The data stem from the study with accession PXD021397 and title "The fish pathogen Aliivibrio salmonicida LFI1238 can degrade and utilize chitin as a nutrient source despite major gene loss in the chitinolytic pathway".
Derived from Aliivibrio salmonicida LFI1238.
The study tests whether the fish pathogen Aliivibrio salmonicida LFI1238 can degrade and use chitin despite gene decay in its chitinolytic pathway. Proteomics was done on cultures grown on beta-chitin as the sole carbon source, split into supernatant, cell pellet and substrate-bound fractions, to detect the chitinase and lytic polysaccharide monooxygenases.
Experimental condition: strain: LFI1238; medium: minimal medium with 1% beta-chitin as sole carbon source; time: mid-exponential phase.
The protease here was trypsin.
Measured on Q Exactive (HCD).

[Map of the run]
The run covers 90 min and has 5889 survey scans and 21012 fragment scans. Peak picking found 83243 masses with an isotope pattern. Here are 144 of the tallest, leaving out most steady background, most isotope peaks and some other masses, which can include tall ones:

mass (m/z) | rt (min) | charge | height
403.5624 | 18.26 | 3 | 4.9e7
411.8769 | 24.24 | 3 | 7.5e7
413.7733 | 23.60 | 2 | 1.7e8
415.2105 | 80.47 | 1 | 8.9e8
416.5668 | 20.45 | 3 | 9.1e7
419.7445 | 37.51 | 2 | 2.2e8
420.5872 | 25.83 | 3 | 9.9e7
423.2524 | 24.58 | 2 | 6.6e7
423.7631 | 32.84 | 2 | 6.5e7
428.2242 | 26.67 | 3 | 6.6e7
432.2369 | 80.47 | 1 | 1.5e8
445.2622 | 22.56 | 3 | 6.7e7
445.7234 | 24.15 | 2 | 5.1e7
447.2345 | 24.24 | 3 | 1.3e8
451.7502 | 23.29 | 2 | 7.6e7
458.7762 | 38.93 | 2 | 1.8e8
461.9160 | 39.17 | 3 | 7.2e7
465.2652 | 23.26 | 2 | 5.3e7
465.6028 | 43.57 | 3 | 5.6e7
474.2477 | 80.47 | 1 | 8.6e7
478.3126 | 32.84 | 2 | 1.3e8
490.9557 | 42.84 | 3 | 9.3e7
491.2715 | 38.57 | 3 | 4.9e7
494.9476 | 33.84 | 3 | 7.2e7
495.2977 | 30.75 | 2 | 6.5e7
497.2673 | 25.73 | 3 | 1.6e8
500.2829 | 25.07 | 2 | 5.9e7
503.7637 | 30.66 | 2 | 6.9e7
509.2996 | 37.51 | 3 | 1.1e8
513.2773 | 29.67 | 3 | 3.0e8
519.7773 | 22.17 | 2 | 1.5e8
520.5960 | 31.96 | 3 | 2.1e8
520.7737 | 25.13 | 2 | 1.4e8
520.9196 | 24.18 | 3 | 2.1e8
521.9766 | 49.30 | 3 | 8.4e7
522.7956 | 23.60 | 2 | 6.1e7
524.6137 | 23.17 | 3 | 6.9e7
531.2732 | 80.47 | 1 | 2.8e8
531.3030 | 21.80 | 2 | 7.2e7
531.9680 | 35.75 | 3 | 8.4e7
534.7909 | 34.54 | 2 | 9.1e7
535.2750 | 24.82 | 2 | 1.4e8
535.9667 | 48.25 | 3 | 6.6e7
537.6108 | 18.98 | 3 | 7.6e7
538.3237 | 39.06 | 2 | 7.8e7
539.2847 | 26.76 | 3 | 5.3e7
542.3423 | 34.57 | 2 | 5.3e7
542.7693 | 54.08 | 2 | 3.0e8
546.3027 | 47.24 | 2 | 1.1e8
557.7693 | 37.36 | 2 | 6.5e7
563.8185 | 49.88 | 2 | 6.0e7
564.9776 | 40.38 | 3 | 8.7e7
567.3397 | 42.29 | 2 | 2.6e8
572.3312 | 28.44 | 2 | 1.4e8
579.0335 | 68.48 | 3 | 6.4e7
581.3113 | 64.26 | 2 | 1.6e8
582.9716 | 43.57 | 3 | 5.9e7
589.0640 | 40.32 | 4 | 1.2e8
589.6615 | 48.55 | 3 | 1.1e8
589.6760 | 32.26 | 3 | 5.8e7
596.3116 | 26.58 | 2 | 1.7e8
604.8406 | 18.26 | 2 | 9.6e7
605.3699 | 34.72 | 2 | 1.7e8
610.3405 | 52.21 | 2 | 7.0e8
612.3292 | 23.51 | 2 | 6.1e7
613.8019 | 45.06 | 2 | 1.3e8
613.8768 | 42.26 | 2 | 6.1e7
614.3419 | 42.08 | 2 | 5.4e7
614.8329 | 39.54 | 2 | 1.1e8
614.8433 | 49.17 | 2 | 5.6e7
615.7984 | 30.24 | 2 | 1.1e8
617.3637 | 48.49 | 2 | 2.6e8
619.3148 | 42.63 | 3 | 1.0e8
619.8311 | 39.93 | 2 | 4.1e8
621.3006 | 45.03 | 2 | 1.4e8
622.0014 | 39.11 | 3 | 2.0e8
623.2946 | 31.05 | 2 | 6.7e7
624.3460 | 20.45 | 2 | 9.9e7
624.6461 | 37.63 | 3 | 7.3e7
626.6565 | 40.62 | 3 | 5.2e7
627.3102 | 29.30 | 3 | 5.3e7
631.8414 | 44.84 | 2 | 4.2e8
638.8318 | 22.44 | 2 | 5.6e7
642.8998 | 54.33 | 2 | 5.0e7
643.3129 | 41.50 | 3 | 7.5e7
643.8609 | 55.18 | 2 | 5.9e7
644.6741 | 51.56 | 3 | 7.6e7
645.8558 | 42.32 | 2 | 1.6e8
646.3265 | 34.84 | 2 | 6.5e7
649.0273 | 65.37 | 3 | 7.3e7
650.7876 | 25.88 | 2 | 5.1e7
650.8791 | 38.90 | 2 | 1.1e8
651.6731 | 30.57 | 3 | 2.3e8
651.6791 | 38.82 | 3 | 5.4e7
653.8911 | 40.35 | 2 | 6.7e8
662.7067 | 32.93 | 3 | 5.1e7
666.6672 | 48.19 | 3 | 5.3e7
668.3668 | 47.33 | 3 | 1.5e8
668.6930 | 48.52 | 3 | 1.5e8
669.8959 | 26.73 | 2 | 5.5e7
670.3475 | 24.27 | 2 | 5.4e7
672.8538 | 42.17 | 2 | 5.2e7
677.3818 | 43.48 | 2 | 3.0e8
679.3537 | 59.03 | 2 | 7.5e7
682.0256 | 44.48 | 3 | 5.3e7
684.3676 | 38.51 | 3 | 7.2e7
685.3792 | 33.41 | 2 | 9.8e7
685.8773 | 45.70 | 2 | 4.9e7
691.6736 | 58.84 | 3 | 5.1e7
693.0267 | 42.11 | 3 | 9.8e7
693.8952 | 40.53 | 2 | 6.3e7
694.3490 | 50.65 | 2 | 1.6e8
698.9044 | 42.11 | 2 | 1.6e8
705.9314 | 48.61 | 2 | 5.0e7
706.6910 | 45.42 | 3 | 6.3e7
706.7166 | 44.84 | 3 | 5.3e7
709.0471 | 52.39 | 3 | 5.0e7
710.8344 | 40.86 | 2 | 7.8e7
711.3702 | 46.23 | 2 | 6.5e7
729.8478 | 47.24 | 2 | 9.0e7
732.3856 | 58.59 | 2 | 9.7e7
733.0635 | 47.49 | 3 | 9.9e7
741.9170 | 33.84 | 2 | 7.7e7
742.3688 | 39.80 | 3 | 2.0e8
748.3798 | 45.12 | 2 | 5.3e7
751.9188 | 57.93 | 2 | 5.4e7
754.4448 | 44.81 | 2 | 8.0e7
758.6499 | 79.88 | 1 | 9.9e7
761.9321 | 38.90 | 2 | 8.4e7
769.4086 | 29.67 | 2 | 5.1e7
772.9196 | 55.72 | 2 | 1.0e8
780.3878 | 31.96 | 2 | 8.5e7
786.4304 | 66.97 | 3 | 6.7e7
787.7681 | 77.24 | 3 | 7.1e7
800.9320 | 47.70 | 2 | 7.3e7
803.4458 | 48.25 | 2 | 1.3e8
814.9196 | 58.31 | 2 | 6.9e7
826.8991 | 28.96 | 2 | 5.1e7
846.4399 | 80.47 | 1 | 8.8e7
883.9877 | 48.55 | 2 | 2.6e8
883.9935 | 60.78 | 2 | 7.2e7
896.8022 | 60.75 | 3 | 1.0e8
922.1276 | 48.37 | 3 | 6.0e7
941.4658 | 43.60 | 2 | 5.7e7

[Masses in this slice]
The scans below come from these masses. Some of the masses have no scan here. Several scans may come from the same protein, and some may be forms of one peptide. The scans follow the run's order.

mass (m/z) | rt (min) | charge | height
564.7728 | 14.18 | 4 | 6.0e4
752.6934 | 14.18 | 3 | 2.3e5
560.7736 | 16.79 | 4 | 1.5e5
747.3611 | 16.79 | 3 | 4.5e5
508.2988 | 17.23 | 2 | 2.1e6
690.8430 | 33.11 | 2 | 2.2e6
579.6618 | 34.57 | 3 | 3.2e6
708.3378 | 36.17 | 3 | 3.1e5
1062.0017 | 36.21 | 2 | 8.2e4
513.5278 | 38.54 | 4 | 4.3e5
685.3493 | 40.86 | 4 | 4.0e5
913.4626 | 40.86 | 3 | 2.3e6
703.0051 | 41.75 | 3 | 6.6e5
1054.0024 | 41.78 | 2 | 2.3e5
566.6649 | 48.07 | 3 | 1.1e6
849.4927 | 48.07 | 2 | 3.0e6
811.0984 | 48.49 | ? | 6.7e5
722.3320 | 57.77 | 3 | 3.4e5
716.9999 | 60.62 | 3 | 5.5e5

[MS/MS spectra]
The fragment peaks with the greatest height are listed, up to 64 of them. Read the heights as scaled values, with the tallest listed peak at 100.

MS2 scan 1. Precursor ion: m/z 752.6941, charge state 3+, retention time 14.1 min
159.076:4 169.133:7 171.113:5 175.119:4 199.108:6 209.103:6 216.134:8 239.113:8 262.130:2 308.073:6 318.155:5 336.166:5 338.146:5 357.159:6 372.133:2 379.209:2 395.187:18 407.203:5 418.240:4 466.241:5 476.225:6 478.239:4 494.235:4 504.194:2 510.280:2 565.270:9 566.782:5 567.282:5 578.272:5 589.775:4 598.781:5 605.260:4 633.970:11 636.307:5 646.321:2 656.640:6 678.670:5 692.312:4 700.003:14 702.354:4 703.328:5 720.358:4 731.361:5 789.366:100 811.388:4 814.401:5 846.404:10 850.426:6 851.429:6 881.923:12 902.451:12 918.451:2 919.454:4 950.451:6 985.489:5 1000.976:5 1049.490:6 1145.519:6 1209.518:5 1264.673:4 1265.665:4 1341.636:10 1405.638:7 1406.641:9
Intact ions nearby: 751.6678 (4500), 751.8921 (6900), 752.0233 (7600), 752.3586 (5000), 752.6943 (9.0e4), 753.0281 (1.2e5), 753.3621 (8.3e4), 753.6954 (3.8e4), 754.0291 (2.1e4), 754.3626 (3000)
Best match: SAPTHAASKPVC(cam)M(ox)IPNC(cam)AATR
Assignment confidence: 99%
Next best: none
Source protein: Fumarate hydratase class I (VSAL_I1347, B6EKE8)
Fragment assignments:
159.076	b2
171.113	int PT-CO
175.119	y1
199.108	int PT
209.103	int HA
216.134	int SK
239.113	int TH
308.073	int C(cam)M(ox)
318.155	int PTH-H2O
336.166	int PTH
338.146	y6-NH3²⁺
357.159	int PVC(cam)
372.133	int PNC(cam)
395.187	y7²⁺
407.203	int APTH
418.240	y4
466.241	a5
476.225	b5-H2O
478.239	int PTHAA
494.235	b5
504.194	int PVC(cam)M(ox)
565.270	b6
578.272	y5
605.260	y10²⁺
636.307	b7
692.312	y6
700.003	y19³⁺
703.328	y12²⁺
731.361	p-CH4SO³⁺
789.366	y7
814.401	y15-CH4SO²⁺
846.404	y15²⁺
851.429	b9
881.923	y16²⁺
902.451	y8
918.451	y17-CH4SO²⁺
950.451	y17²⁺
985.489	y9-CH4SO
1000.976	y18²⁺
1049.490	y9
1145.519	y10-CH4SO
1209.518	y10
1341.636	y12-CH4SO
1405.638	y12
1406.641	y12 iso1

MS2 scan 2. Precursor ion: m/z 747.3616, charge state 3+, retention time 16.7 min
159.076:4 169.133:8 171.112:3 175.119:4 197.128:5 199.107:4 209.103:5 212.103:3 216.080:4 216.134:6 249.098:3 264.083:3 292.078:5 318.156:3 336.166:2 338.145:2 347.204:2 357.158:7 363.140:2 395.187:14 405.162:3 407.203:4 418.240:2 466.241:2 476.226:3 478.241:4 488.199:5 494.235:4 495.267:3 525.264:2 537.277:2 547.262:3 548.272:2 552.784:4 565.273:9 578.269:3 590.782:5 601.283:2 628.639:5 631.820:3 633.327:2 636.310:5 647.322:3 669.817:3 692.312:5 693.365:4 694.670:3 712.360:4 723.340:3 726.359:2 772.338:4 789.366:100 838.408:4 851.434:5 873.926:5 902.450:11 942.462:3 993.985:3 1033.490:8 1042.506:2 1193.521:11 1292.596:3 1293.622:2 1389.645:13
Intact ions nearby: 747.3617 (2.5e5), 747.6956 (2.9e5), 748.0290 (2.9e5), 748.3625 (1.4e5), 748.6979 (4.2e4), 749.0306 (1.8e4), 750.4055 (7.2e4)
Compared with scan 1, this peptide measures about 16.00 Da lighter. Shared peaks include scan 1's b9, y1, y4, y5, y6, y7, y7²⁺ and y8. Moved by the same mass, divided by the ion's charge: that scan's y9 to 1033.490, y10 to 1193.521, y12 to 1389.645, y15²⁺ to 838.408, y16²⁺ to 873.926.
Best match: SAPTHAASKPVC(cam)MIPNC(cam)AATR
Assignment confidence: 99%
Next best: none
Source protein: Fumarate hydratase class I (VSAL_I1347, B6EKE8)
Fragment assignments:
159.076	b2
169.133	int PV-CO
171.112	int PT-CO
175.119	y1
197.128	int PV
199.107	int PT
209.103	int HA
212.103	int PN
216.134	int SK
264.083	int C(cam)M-CO
292.078	int C(cam)M
318.156	int PTH-H2O
336.166	int PTH
338.145	y6-NH3²⁺
347.204	y3
357.158	int PVC(cam)
395.187	y7²⁺
405.162	int C(cam)MI
407.203	int APTH
418.240	y4
466.241	a5
476.226	b5-H2O
478.241	int PTHAA
488.199	int PVC(cam)M
494.235	b5
537.277	a6
547.262	b6-H2O
565.273	b6
578.269	y5
601.283	int PVC(cam)MI
636.310	b7
669.817	b13²⁺
692.312	y6
694.670	y19³⁺
723.340	b8
726.359	b14²⁺
772.338	y7-NH3
789.366	y7
838.408	y15²⁺
851.434	b9
873.926	y16²⁺
902.450	y8
942.462	y17²⁺
1033.490	y9
1193.521	y10
1292.596	y11
1389.645	y12

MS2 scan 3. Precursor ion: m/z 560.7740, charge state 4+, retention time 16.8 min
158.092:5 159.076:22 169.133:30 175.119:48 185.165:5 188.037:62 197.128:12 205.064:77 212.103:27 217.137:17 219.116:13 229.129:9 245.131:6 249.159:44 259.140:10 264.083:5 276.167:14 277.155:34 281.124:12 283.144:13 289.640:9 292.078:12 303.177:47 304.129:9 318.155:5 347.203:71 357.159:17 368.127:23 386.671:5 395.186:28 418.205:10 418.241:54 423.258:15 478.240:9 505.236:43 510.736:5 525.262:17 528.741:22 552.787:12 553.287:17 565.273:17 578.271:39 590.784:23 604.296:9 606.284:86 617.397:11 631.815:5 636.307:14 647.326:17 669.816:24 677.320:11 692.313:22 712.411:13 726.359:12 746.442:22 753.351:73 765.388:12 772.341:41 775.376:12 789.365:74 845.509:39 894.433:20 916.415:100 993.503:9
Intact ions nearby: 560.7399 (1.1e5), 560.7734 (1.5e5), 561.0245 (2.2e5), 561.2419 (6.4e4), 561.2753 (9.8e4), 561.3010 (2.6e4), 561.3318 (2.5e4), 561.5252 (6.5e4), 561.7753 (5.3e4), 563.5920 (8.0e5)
Same neutral mass as scan 2, in a different charge state and at about the same time. Shared peaks include that scan's b14²⁺, y1, y3, y4, y5, y6, y7 and y7²⁺.
Best match: SAPTHAASKPVC(cam)MIPNC(cam)AATR
Assignment confidence: 99%
Next best: none
Source protein: Fumarate hydratase class I (VSAL_I1347, B6EKE8)
Fragment assignments:
158.092	y1-NH3
159.076	b2
175.119	y1
259.140	y2-NH3
276.167	y2
281.124	y5-NH3²⁺
289.640	y5²⁺
347.203	y3
357.159	int PVC(cam)
386.671	y7-NH3²⁺
395.186	y7²⁺
418.241	y4
478.240	int PTHAA
565.273	b6
578.271	y5
604.296	b12²⁺
636.307	b7
669.816	b13²⁺
692.313	y6
726.359	b14²⁺
772.341	y7-NH3
789.365	y7
Likely co-fragmented peptide: KVEFIGSADR, 2+, precursor 561.30. Ions: y5 505.236, y7 765.388, y8 894.433, y9 993.503

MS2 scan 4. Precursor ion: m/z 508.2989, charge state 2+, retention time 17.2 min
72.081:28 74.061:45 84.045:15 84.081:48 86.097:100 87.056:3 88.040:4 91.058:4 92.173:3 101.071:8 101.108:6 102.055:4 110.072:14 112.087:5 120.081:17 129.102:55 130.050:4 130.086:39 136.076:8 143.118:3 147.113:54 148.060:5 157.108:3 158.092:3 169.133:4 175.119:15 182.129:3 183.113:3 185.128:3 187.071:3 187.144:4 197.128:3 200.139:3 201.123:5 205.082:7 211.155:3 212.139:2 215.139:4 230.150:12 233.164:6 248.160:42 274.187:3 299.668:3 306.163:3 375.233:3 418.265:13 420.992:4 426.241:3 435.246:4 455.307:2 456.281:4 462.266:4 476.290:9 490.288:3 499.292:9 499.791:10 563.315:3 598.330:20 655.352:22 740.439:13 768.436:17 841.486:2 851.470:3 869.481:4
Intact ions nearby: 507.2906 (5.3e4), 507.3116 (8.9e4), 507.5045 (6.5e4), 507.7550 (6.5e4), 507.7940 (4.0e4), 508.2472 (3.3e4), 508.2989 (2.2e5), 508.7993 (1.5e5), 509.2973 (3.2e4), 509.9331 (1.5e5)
Best match: RVNLDGLTK
Assignment confidence: 99%
Next best: none
Source protein: Fumarate hydratase class I (VSAL_I1347, B6EKE8)
Fragment assignments:
72.081	imm V
74.061	imm T
84.081	imm K-NH3
86.097	imm L/I
87.056	imm N
88.040	imm D
101.108	imm K
112.087	imm R-NH3
129.102	y1-H2O
130.086	y1-NH3
147.113	y1
187.144	int LT-CO
197.128	int LT-H2O
201.123	y4-NH3²⁺
215.139	int LT
230.150	y2-H2O
248.160	y2
299.668	b5²⁺
418.265	y4
426.241	b8-H2O²⁺
435.246	b8²⁺
499.292	p-H2O²⁺
499.791	p-H2O²⁺ iso1
598.330	b5
655.352	b6
740.439	a7
768.436	b7
841.486	a8
851.470	b8-H2O
869.481	b8

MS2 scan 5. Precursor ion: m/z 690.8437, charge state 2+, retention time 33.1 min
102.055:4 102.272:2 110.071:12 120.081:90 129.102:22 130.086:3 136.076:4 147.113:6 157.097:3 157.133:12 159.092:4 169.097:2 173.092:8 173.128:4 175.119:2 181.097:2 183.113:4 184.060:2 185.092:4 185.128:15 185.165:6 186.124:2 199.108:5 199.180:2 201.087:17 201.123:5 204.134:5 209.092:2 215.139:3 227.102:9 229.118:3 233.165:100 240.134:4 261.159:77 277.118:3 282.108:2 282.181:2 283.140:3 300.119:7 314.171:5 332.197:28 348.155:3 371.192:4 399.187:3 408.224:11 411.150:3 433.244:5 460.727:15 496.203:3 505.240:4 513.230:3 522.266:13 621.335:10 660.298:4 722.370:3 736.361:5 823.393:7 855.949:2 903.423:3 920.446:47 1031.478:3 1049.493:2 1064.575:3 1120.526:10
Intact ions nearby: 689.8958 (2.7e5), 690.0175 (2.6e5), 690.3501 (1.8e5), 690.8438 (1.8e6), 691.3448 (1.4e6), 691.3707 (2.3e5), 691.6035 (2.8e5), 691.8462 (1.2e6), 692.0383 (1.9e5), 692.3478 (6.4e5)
Best match: FLAEPSDVNFGGK
Assignment confidence: 99%
Next best: none
Source protein: Thioesterase (VSAL_I1334, B6EKD5)
Fragment assignments:
102.055	imm E
120.081	imm F
129.102	y1-H2O
130.086	y1-NH3
147.113	y1
157.097	int PS-CO
157.133	int LA-CO
173.092	int AE-CO
185.092	int PS
185.128	int LA
186.124	y2-H2O
199.108	int EP-CO
201.087	int AE
204.134	y2
209.092	int EP-H2O
227.102	int EP
233.165	a2
261.159	b2
282.108	int PSD-H2O
300.119	int PSD
314.171	int LAE
332.197	b3
399.187	int PSDV
408.224	y4
460.727	y9²⁺
505.240	y5-NH3
513.230	int PSDVN
522.266	y5
621.335	y6
660.298	int PSDVNF
736.361	y7
823.393	y8
903.423	y9-NH3
920.446	y9
1031.478	y10-H2O
1049.493	y10
1120.526	b10

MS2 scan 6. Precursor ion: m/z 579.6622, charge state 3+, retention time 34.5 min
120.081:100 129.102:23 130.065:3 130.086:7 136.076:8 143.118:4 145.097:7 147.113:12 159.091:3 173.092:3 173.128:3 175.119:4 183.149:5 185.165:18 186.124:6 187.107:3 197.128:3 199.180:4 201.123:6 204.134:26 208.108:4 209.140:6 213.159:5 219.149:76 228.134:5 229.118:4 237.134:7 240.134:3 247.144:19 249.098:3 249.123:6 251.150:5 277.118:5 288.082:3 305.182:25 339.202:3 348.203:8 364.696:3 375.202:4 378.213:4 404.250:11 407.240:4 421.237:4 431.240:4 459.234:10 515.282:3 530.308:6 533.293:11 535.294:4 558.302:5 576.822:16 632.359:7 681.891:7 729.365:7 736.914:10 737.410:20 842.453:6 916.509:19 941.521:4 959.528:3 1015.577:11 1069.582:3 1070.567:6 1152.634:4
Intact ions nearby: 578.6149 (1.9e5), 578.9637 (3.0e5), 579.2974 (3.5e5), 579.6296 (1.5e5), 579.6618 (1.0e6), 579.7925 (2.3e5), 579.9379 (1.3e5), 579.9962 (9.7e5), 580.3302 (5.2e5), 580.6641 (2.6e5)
Best match: FVQPIHVGNLVEVTGK
Assignment confidence: 99%
Next best: none
Source protein: Thioesterase (VSAL_I1334, B6EKD5)
Fragment assignments:
120.081	imm F
129.102	y1-H2O
130.086	y1-NH3
147.113	y1
173.128	int VT-CO
185.165	int LV-CO
186.124	y2-H2O
187.107	y2-NH3
201.123	int VT
204.134	y2
209.140	int HV-CO
213.159	int LV
219.149	a2
228.134	int VQ
229.118	int VE
237.134	int HV
247.144	b2
251.150	int IH
305.182	y3
339.202	int QPI
348.203	int PIH
375.202	b3
404.250	y4
407.240	int IHVG
515.282	y5-H2O
533.293	y5
576.822	y11²⁺
632.359	y6
681.891	y13²⁺
736.914	y14-H2O²⁺
737.410	y14-NH3²⁺
916.509	y9
1015.577	y10
1152.634	y11

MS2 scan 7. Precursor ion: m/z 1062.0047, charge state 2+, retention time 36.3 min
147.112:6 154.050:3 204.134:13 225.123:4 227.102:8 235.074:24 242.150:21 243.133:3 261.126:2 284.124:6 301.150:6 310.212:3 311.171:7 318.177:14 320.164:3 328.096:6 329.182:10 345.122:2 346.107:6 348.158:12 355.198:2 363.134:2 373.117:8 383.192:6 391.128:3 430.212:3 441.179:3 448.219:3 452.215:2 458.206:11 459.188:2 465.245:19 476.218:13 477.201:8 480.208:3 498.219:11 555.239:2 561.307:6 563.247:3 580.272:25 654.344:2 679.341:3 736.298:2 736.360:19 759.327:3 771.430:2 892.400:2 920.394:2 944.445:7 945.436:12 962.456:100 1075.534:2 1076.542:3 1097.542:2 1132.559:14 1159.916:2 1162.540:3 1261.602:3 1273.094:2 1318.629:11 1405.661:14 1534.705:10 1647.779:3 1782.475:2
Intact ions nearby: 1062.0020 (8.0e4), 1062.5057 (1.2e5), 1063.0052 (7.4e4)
Best match: LQSM(ox)IESGEGLPEGVDFNGK
Assignment confidence: 99%
Next best: none
Source protein: Fumarate hydratase class I (VSAL_I1347, B6EKE8)
Fragment assignments:
147.112	y1
204.134	y2
225.123	b2-NH3
227.102	int PE
235.074	int SM(ox)
242.150	b2
243.133	int IE
261.126	int M(ox)I
284.124	int PEG
301.150	y3-NH3
311.171	b3-H2O
318.177	y3
329.182	b3
345.122	int QSM(ox)-H2O
348.158	int SM(ox)I
363.134	int QSM(ox)
383.192	int PEGV
448.219	y4-NH3
458.206	b4-H2O
459.188	b4-NH3
465.245	y4
476.218	b4
477.201	int SM(ox)IE
498.219	int PEGVD
563.247	y5-NH3
580.272	y5
654.344	b6-CH4SO
679.341	y6
736.360	y7
944.445	y9-H2O
945.436	y9-NH3
962.456	y9
1075.534	y10
1097.542	b11-CH4SO
1132.559	y11
1261.602	y12
1318.629	y13
1405.661	y14
1534.705	y15
1647.779	y16

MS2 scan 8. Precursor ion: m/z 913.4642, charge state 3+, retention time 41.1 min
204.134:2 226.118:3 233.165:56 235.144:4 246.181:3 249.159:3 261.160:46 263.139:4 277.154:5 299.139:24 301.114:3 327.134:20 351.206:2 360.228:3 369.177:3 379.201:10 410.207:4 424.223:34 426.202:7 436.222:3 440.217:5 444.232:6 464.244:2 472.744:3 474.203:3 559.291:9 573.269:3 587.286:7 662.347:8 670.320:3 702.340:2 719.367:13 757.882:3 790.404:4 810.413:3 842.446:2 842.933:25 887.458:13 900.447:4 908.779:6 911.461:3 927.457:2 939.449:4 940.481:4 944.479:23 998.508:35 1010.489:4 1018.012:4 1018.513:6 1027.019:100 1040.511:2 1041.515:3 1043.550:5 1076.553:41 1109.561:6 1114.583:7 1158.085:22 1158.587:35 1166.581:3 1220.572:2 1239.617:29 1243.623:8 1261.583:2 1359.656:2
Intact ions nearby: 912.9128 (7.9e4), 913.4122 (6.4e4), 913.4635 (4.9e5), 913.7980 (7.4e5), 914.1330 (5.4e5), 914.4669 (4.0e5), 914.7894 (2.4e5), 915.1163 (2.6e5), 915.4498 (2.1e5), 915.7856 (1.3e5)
Best match: FIYYVGPVDAVRDEAVGPAGPTTSTR
Assignment confidence: 99%
Next best: none
Source protein: Fumarate hydratase class I (VSAL_I1347, B6EKE8)
Fragment assignments:
226.118	int GPA
233.165	a2
235.144	int YV-CO
249.159	int IY-CO
261.160	b2
263.139	int YV
277.154	int IY
299.139	int YY-CO
327.134	int YY
369.177	int GPVD
424.223	b3
426.202	int YYV
440.217	int IYY
444.232	y9²⁺
464.244	y4
472.744	y10²⁺
559.291	a4
587.286	b4
662.347	y6
702.340	y7-NH3
719.367	y7
757.882	y15²⁺
790.404	y8
842.933	y17²⁺
887.458	y9
900.447	y18²⁺
927.457	y10-NH3
944.479	y10
998.508	y20²⁺
1018.012	y21-H2O²⁺
1018.513	y21-NH3²⁺
1027.019	y21²⁺
1043.550	y11
1076.553	y22²⁺
1114.583	y12
1158.085	y23²⁺
1158.587	y23²⁺ iso1
1239.617	y24²⁺
1243.623	y13
Likely co-fragmented peptide: NADYTGYEAAVAYTMGK, 2+, precursor 912.91. Ions: y2 204.134, b3 301.114, y4 436.222, y6 670.320, y9 911.461, y10 1040.511

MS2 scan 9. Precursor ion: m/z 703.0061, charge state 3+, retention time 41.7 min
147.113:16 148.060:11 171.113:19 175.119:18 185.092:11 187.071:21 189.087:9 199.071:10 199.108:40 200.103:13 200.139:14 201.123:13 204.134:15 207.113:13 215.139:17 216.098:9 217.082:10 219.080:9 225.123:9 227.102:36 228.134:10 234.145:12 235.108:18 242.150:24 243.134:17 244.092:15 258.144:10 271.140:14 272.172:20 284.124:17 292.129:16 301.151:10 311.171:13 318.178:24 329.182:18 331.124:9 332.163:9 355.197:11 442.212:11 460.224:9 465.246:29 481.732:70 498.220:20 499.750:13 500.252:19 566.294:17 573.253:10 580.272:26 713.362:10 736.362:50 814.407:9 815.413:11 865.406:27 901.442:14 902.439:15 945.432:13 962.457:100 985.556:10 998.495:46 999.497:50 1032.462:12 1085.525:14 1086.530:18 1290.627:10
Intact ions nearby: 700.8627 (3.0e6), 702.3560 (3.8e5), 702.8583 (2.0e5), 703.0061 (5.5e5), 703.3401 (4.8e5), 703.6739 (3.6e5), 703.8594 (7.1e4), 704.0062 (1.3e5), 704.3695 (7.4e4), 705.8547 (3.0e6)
Relative to scan 7, the neutral mass is about 16.00 Da lighter. Recurring here: scan 7's b3, y1, y2, y3, y4, y5, y7 and y9. Moved by the same mass: scan 7's b4 to 460.224.
Best match: LQSMIESGEGLPEGVDFNGK
Assignment confidence: 99%
Next best: none
Source protein: Fumarate hydratase class I (VSAL_I1347, B6EKE8)
Fragment assignments:
147.113	y1
204.134	y2
225.123	b2-NH3
242.150	b2
244.092	int GEG
284.124	int PEG
301.151	y3-NH3
311.171	b3-H2O
318.178	y3
329.182	b3
331.124	int SGEG
332.163	int SMI
442.212	b4-H2O
460.224	b4
465.246	y4
481.732	y9²⁺
498.220	int PEGVD
580.272	y5
736.362	y7
865.406	y8
945.432	y9-NH3
962.457	y9
1032.462	b10
Likely co-fragmented peptide: IGFSPSTFGAGFSK, 2+, precursor 701.85. Ions: b2 171.113, y2 234.145, y6 566.294, y7 713.362, y8 814.407, y9 901.442, y10 998.495, y11 1085.525

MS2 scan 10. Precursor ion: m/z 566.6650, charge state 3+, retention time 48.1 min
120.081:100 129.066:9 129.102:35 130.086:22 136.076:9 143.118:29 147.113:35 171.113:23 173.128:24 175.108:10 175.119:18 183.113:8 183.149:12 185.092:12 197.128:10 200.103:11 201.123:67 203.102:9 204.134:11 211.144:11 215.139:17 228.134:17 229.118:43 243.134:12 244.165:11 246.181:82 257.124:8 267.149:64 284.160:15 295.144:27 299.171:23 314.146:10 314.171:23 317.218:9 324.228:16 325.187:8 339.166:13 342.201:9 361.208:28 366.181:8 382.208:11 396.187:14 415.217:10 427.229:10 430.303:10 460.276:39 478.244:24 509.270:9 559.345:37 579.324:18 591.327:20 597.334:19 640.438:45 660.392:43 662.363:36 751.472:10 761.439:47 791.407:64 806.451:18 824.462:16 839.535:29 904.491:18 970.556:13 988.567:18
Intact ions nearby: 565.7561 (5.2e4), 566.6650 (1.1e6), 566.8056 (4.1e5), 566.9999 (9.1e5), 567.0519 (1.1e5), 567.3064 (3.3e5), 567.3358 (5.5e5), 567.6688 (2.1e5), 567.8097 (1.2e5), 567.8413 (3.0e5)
Best match: LGIGAQGLGGLTTVVDVK
Assignment confidence: 99%
Next best: none
Source protein: Fumarate hydratase class I (VSAL_I1347, B6EKE8)
Fragment assignments:
129.102	y1-H2O
130.086	y1-NH3
143.118	a2
147.113	y1
171.113	b2
228.134	int GIG
246.181	y2
257.124	int GAQ
299.171	int QGL
314.146	int GAQG
314.171	int VVD
361.208	y3
415.217	int TVVD
460.276	y4
559.345	y5
579.324	b7-H2O
597.334	b7
660.392	y6
761.439	y7
806.451	b10-H2O
824.462	b10
970.556	y10-H2O
988.567	y10
Likely co-fragmented peptide: DLIEAIAMTR, 2+, precursor 566.81. Ions: y1 175.119, b2 229.118, b3 342.201, y4 478.244, y5 591.327, y6 662.363, y7 791.407, y8 904.491

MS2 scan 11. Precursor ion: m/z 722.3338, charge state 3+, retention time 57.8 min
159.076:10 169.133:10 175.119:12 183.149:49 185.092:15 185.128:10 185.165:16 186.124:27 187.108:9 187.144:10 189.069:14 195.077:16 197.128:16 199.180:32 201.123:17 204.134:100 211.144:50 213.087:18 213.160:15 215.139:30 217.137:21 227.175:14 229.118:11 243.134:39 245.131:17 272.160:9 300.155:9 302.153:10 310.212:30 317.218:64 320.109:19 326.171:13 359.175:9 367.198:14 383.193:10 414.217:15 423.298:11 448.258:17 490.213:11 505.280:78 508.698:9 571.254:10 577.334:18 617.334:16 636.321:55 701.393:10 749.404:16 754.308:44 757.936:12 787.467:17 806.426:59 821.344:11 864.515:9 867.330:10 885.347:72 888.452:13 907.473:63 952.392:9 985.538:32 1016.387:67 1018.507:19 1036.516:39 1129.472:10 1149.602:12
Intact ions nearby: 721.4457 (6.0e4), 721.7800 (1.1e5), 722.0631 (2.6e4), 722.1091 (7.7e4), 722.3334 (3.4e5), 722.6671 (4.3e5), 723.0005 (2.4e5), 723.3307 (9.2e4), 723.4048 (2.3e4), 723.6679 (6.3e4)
Best match: M(ox)DKFTDMMLETGLMGMIGK
Assignment confidence: 98%
Next best: none
Source protein: Fumarate hydratase class I (VSAL_I1347, B6EKE8)
Fragment assignments:
159.076	int TG
186.124	y2-H2O
187.108	y2-NH3
189.069	int MG
204.134	y2
215.139	int LE-CO
217.137	int ML-CO
243.134	int LE
245.131	int ML
272.160	int TGL
302.153	int GLM
317.218	y3
320.109	int MGM
359.175	int GLMG
448.258	y4
505.280	y5
508.698	b8²⁺
636.321	y6
749.404	y7
754.308	b6
806.426	y8
821.344	b7-CH4SO
867.330	b7-H2O
885.347	b7
907.473	y9
952.392	b8-CH4SO
1016.387	b8
1018.507	y10-H2O
1036.516	y10
1129.472	b9
1149.602	y11

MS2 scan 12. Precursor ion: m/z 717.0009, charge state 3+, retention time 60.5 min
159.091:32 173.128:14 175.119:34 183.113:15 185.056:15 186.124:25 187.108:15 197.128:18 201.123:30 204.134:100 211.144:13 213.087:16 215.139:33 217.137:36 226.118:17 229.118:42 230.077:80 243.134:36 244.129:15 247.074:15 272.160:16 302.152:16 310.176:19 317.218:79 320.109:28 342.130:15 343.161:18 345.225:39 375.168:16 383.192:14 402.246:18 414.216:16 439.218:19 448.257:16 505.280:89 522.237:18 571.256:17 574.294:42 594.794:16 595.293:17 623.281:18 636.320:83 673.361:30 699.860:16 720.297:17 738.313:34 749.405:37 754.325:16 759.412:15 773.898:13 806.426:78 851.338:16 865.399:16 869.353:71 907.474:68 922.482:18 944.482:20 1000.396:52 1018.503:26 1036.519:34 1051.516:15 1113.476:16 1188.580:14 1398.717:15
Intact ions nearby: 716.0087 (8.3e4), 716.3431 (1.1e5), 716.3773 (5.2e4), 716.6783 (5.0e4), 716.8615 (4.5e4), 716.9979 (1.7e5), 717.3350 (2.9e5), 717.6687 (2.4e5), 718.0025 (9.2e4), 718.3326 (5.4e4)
Relative to scan 11, the neutral mass is about 16.00 Da lighter. Recurring here: scan 11's y3, y4, y5, y6, y7, y8, y9 and y10. Moved by the same mass: that scan's b6 to 738.313, b7 to 869.353, b8 to 1000.396, b9 to 1113.476.
Best match: MDKFTDMMLETGLMGMIGK
Assignment confidence: 99%
Next best: none
Source protein: Fumarate hydratase class I (VSAL_I1347, B6EKE8)
Fragment assignments:
186.124	y2-H2O
187.108	y2-NH3
204.134	y2
215.139	int LE-CO
243.134	int LE
244.129	int DK
247.074	b2
272.160	int TGL
302.152	int GLM
317.218	y3
320.109	int MGM
375.168	b3
448.257	y4
505.280	y5
522.237	b4
595.293	a5
623.281	b5
636.320	y6
720.297	b6-H2O
738.313	b6
749.405	y7
806.426	y8
851.338	b7-H2O
869.353	b7
907.474	y9
1000.396	b8
1018.503	y10-H2O
1036.519	y10
1113.476	b9

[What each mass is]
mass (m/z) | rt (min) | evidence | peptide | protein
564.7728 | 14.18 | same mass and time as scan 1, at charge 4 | SAPTHAASKPVC(cam)M(ox)IPNC(cam)AATR | Fumarate hydratase class I (B6EKE8)
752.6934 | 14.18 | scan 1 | SAPTHAASKPVC(cam)M(ox)IPNC(cam)AATR | Fumarate hydratase class I (B6EKE8)
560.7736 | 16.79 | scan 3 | SAPTHAASKPVC(cam)MIPNC(cam)AATR | Fumarate hydratase class I (B6EKE8)
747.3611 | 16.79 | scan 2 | SAPTHAASKPVC(cam)MIPNC(cam)AATR | Fumarate hydratase class I (B6EKE8)
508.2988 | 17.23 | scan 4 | RVNLDGLTK | Fumarate hydratase class I (B6EKE8)
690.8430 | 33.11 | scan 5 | FLAEPSDVNFGGK | Thioesterase (B6EKD5)
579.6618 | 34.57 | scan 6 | FVQPIHVGNLVEVTGK | Thioesterase (B6EKD5)
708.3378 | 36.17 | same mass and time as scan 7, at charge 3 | LQSM(ox)IESGEGLPEGVDFNGK | Fumarate hydratase class I (B6EKE8)
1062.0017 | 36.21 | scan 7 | LQSM(ox)IESGEGLPEGVDFNGK | Fumarate hydratase class I (B6EKE8)
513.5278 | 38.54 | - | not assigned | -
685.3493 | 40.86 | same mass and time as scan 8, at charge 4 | FIYYVGPVDAVRDEAVGPAGPTTSTR | Fumarate hydratase class I (B6EKE8)
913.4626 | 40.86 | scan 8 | FIYYVGPVDAVRDEAVGPAGPTTSTR | Fumarate hydratase class I (B6EKE8)
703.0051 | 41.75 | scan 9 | LQSMIESGEGLPEGVDFNGK | Fumarate hydratase class I (B6EKE8)
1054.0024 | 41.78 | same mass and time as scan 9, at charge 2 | LQSMIESGEGLPEGVDFNGK | Fumarate hydratase class I (B6EKE8)
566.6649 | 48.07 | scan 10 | LGIGAQGLGGLTTVVDVK | Fumarate hydratase class I (B6EKE8)
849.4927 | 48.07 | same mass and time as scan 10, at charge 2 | LGIGAQGLGGLTTVVDVK | Fumarate hydratase class I (B6EKE8)
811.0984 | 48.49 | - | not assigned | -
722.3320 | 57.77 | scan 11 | M(ox)DKFTDMMLETGLMGMIGK | Fumarate hydratase class I (B6EKE8)
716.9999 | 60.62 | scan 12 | MDKFTDMMLETGLMGMIGK | Fumarate hydratase class I (B6EKE8)

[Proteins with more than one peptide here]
- Scans 1, 2, 3, 4, 7, 8, 9, 10, 11 and 12: 6 peptides of Fumarate hydratase class I (VSAL_I1347, B6EKE8). These scans cover residues 252-269, 272-292, 327-335 and 364-428 of its 514 residues.
- Scans 5 and 6: 2 peptides of Thioesterase (VSAL_I1334, B6EKD5). These scans cover residues 12-24 and 60-75 of its 161 residues.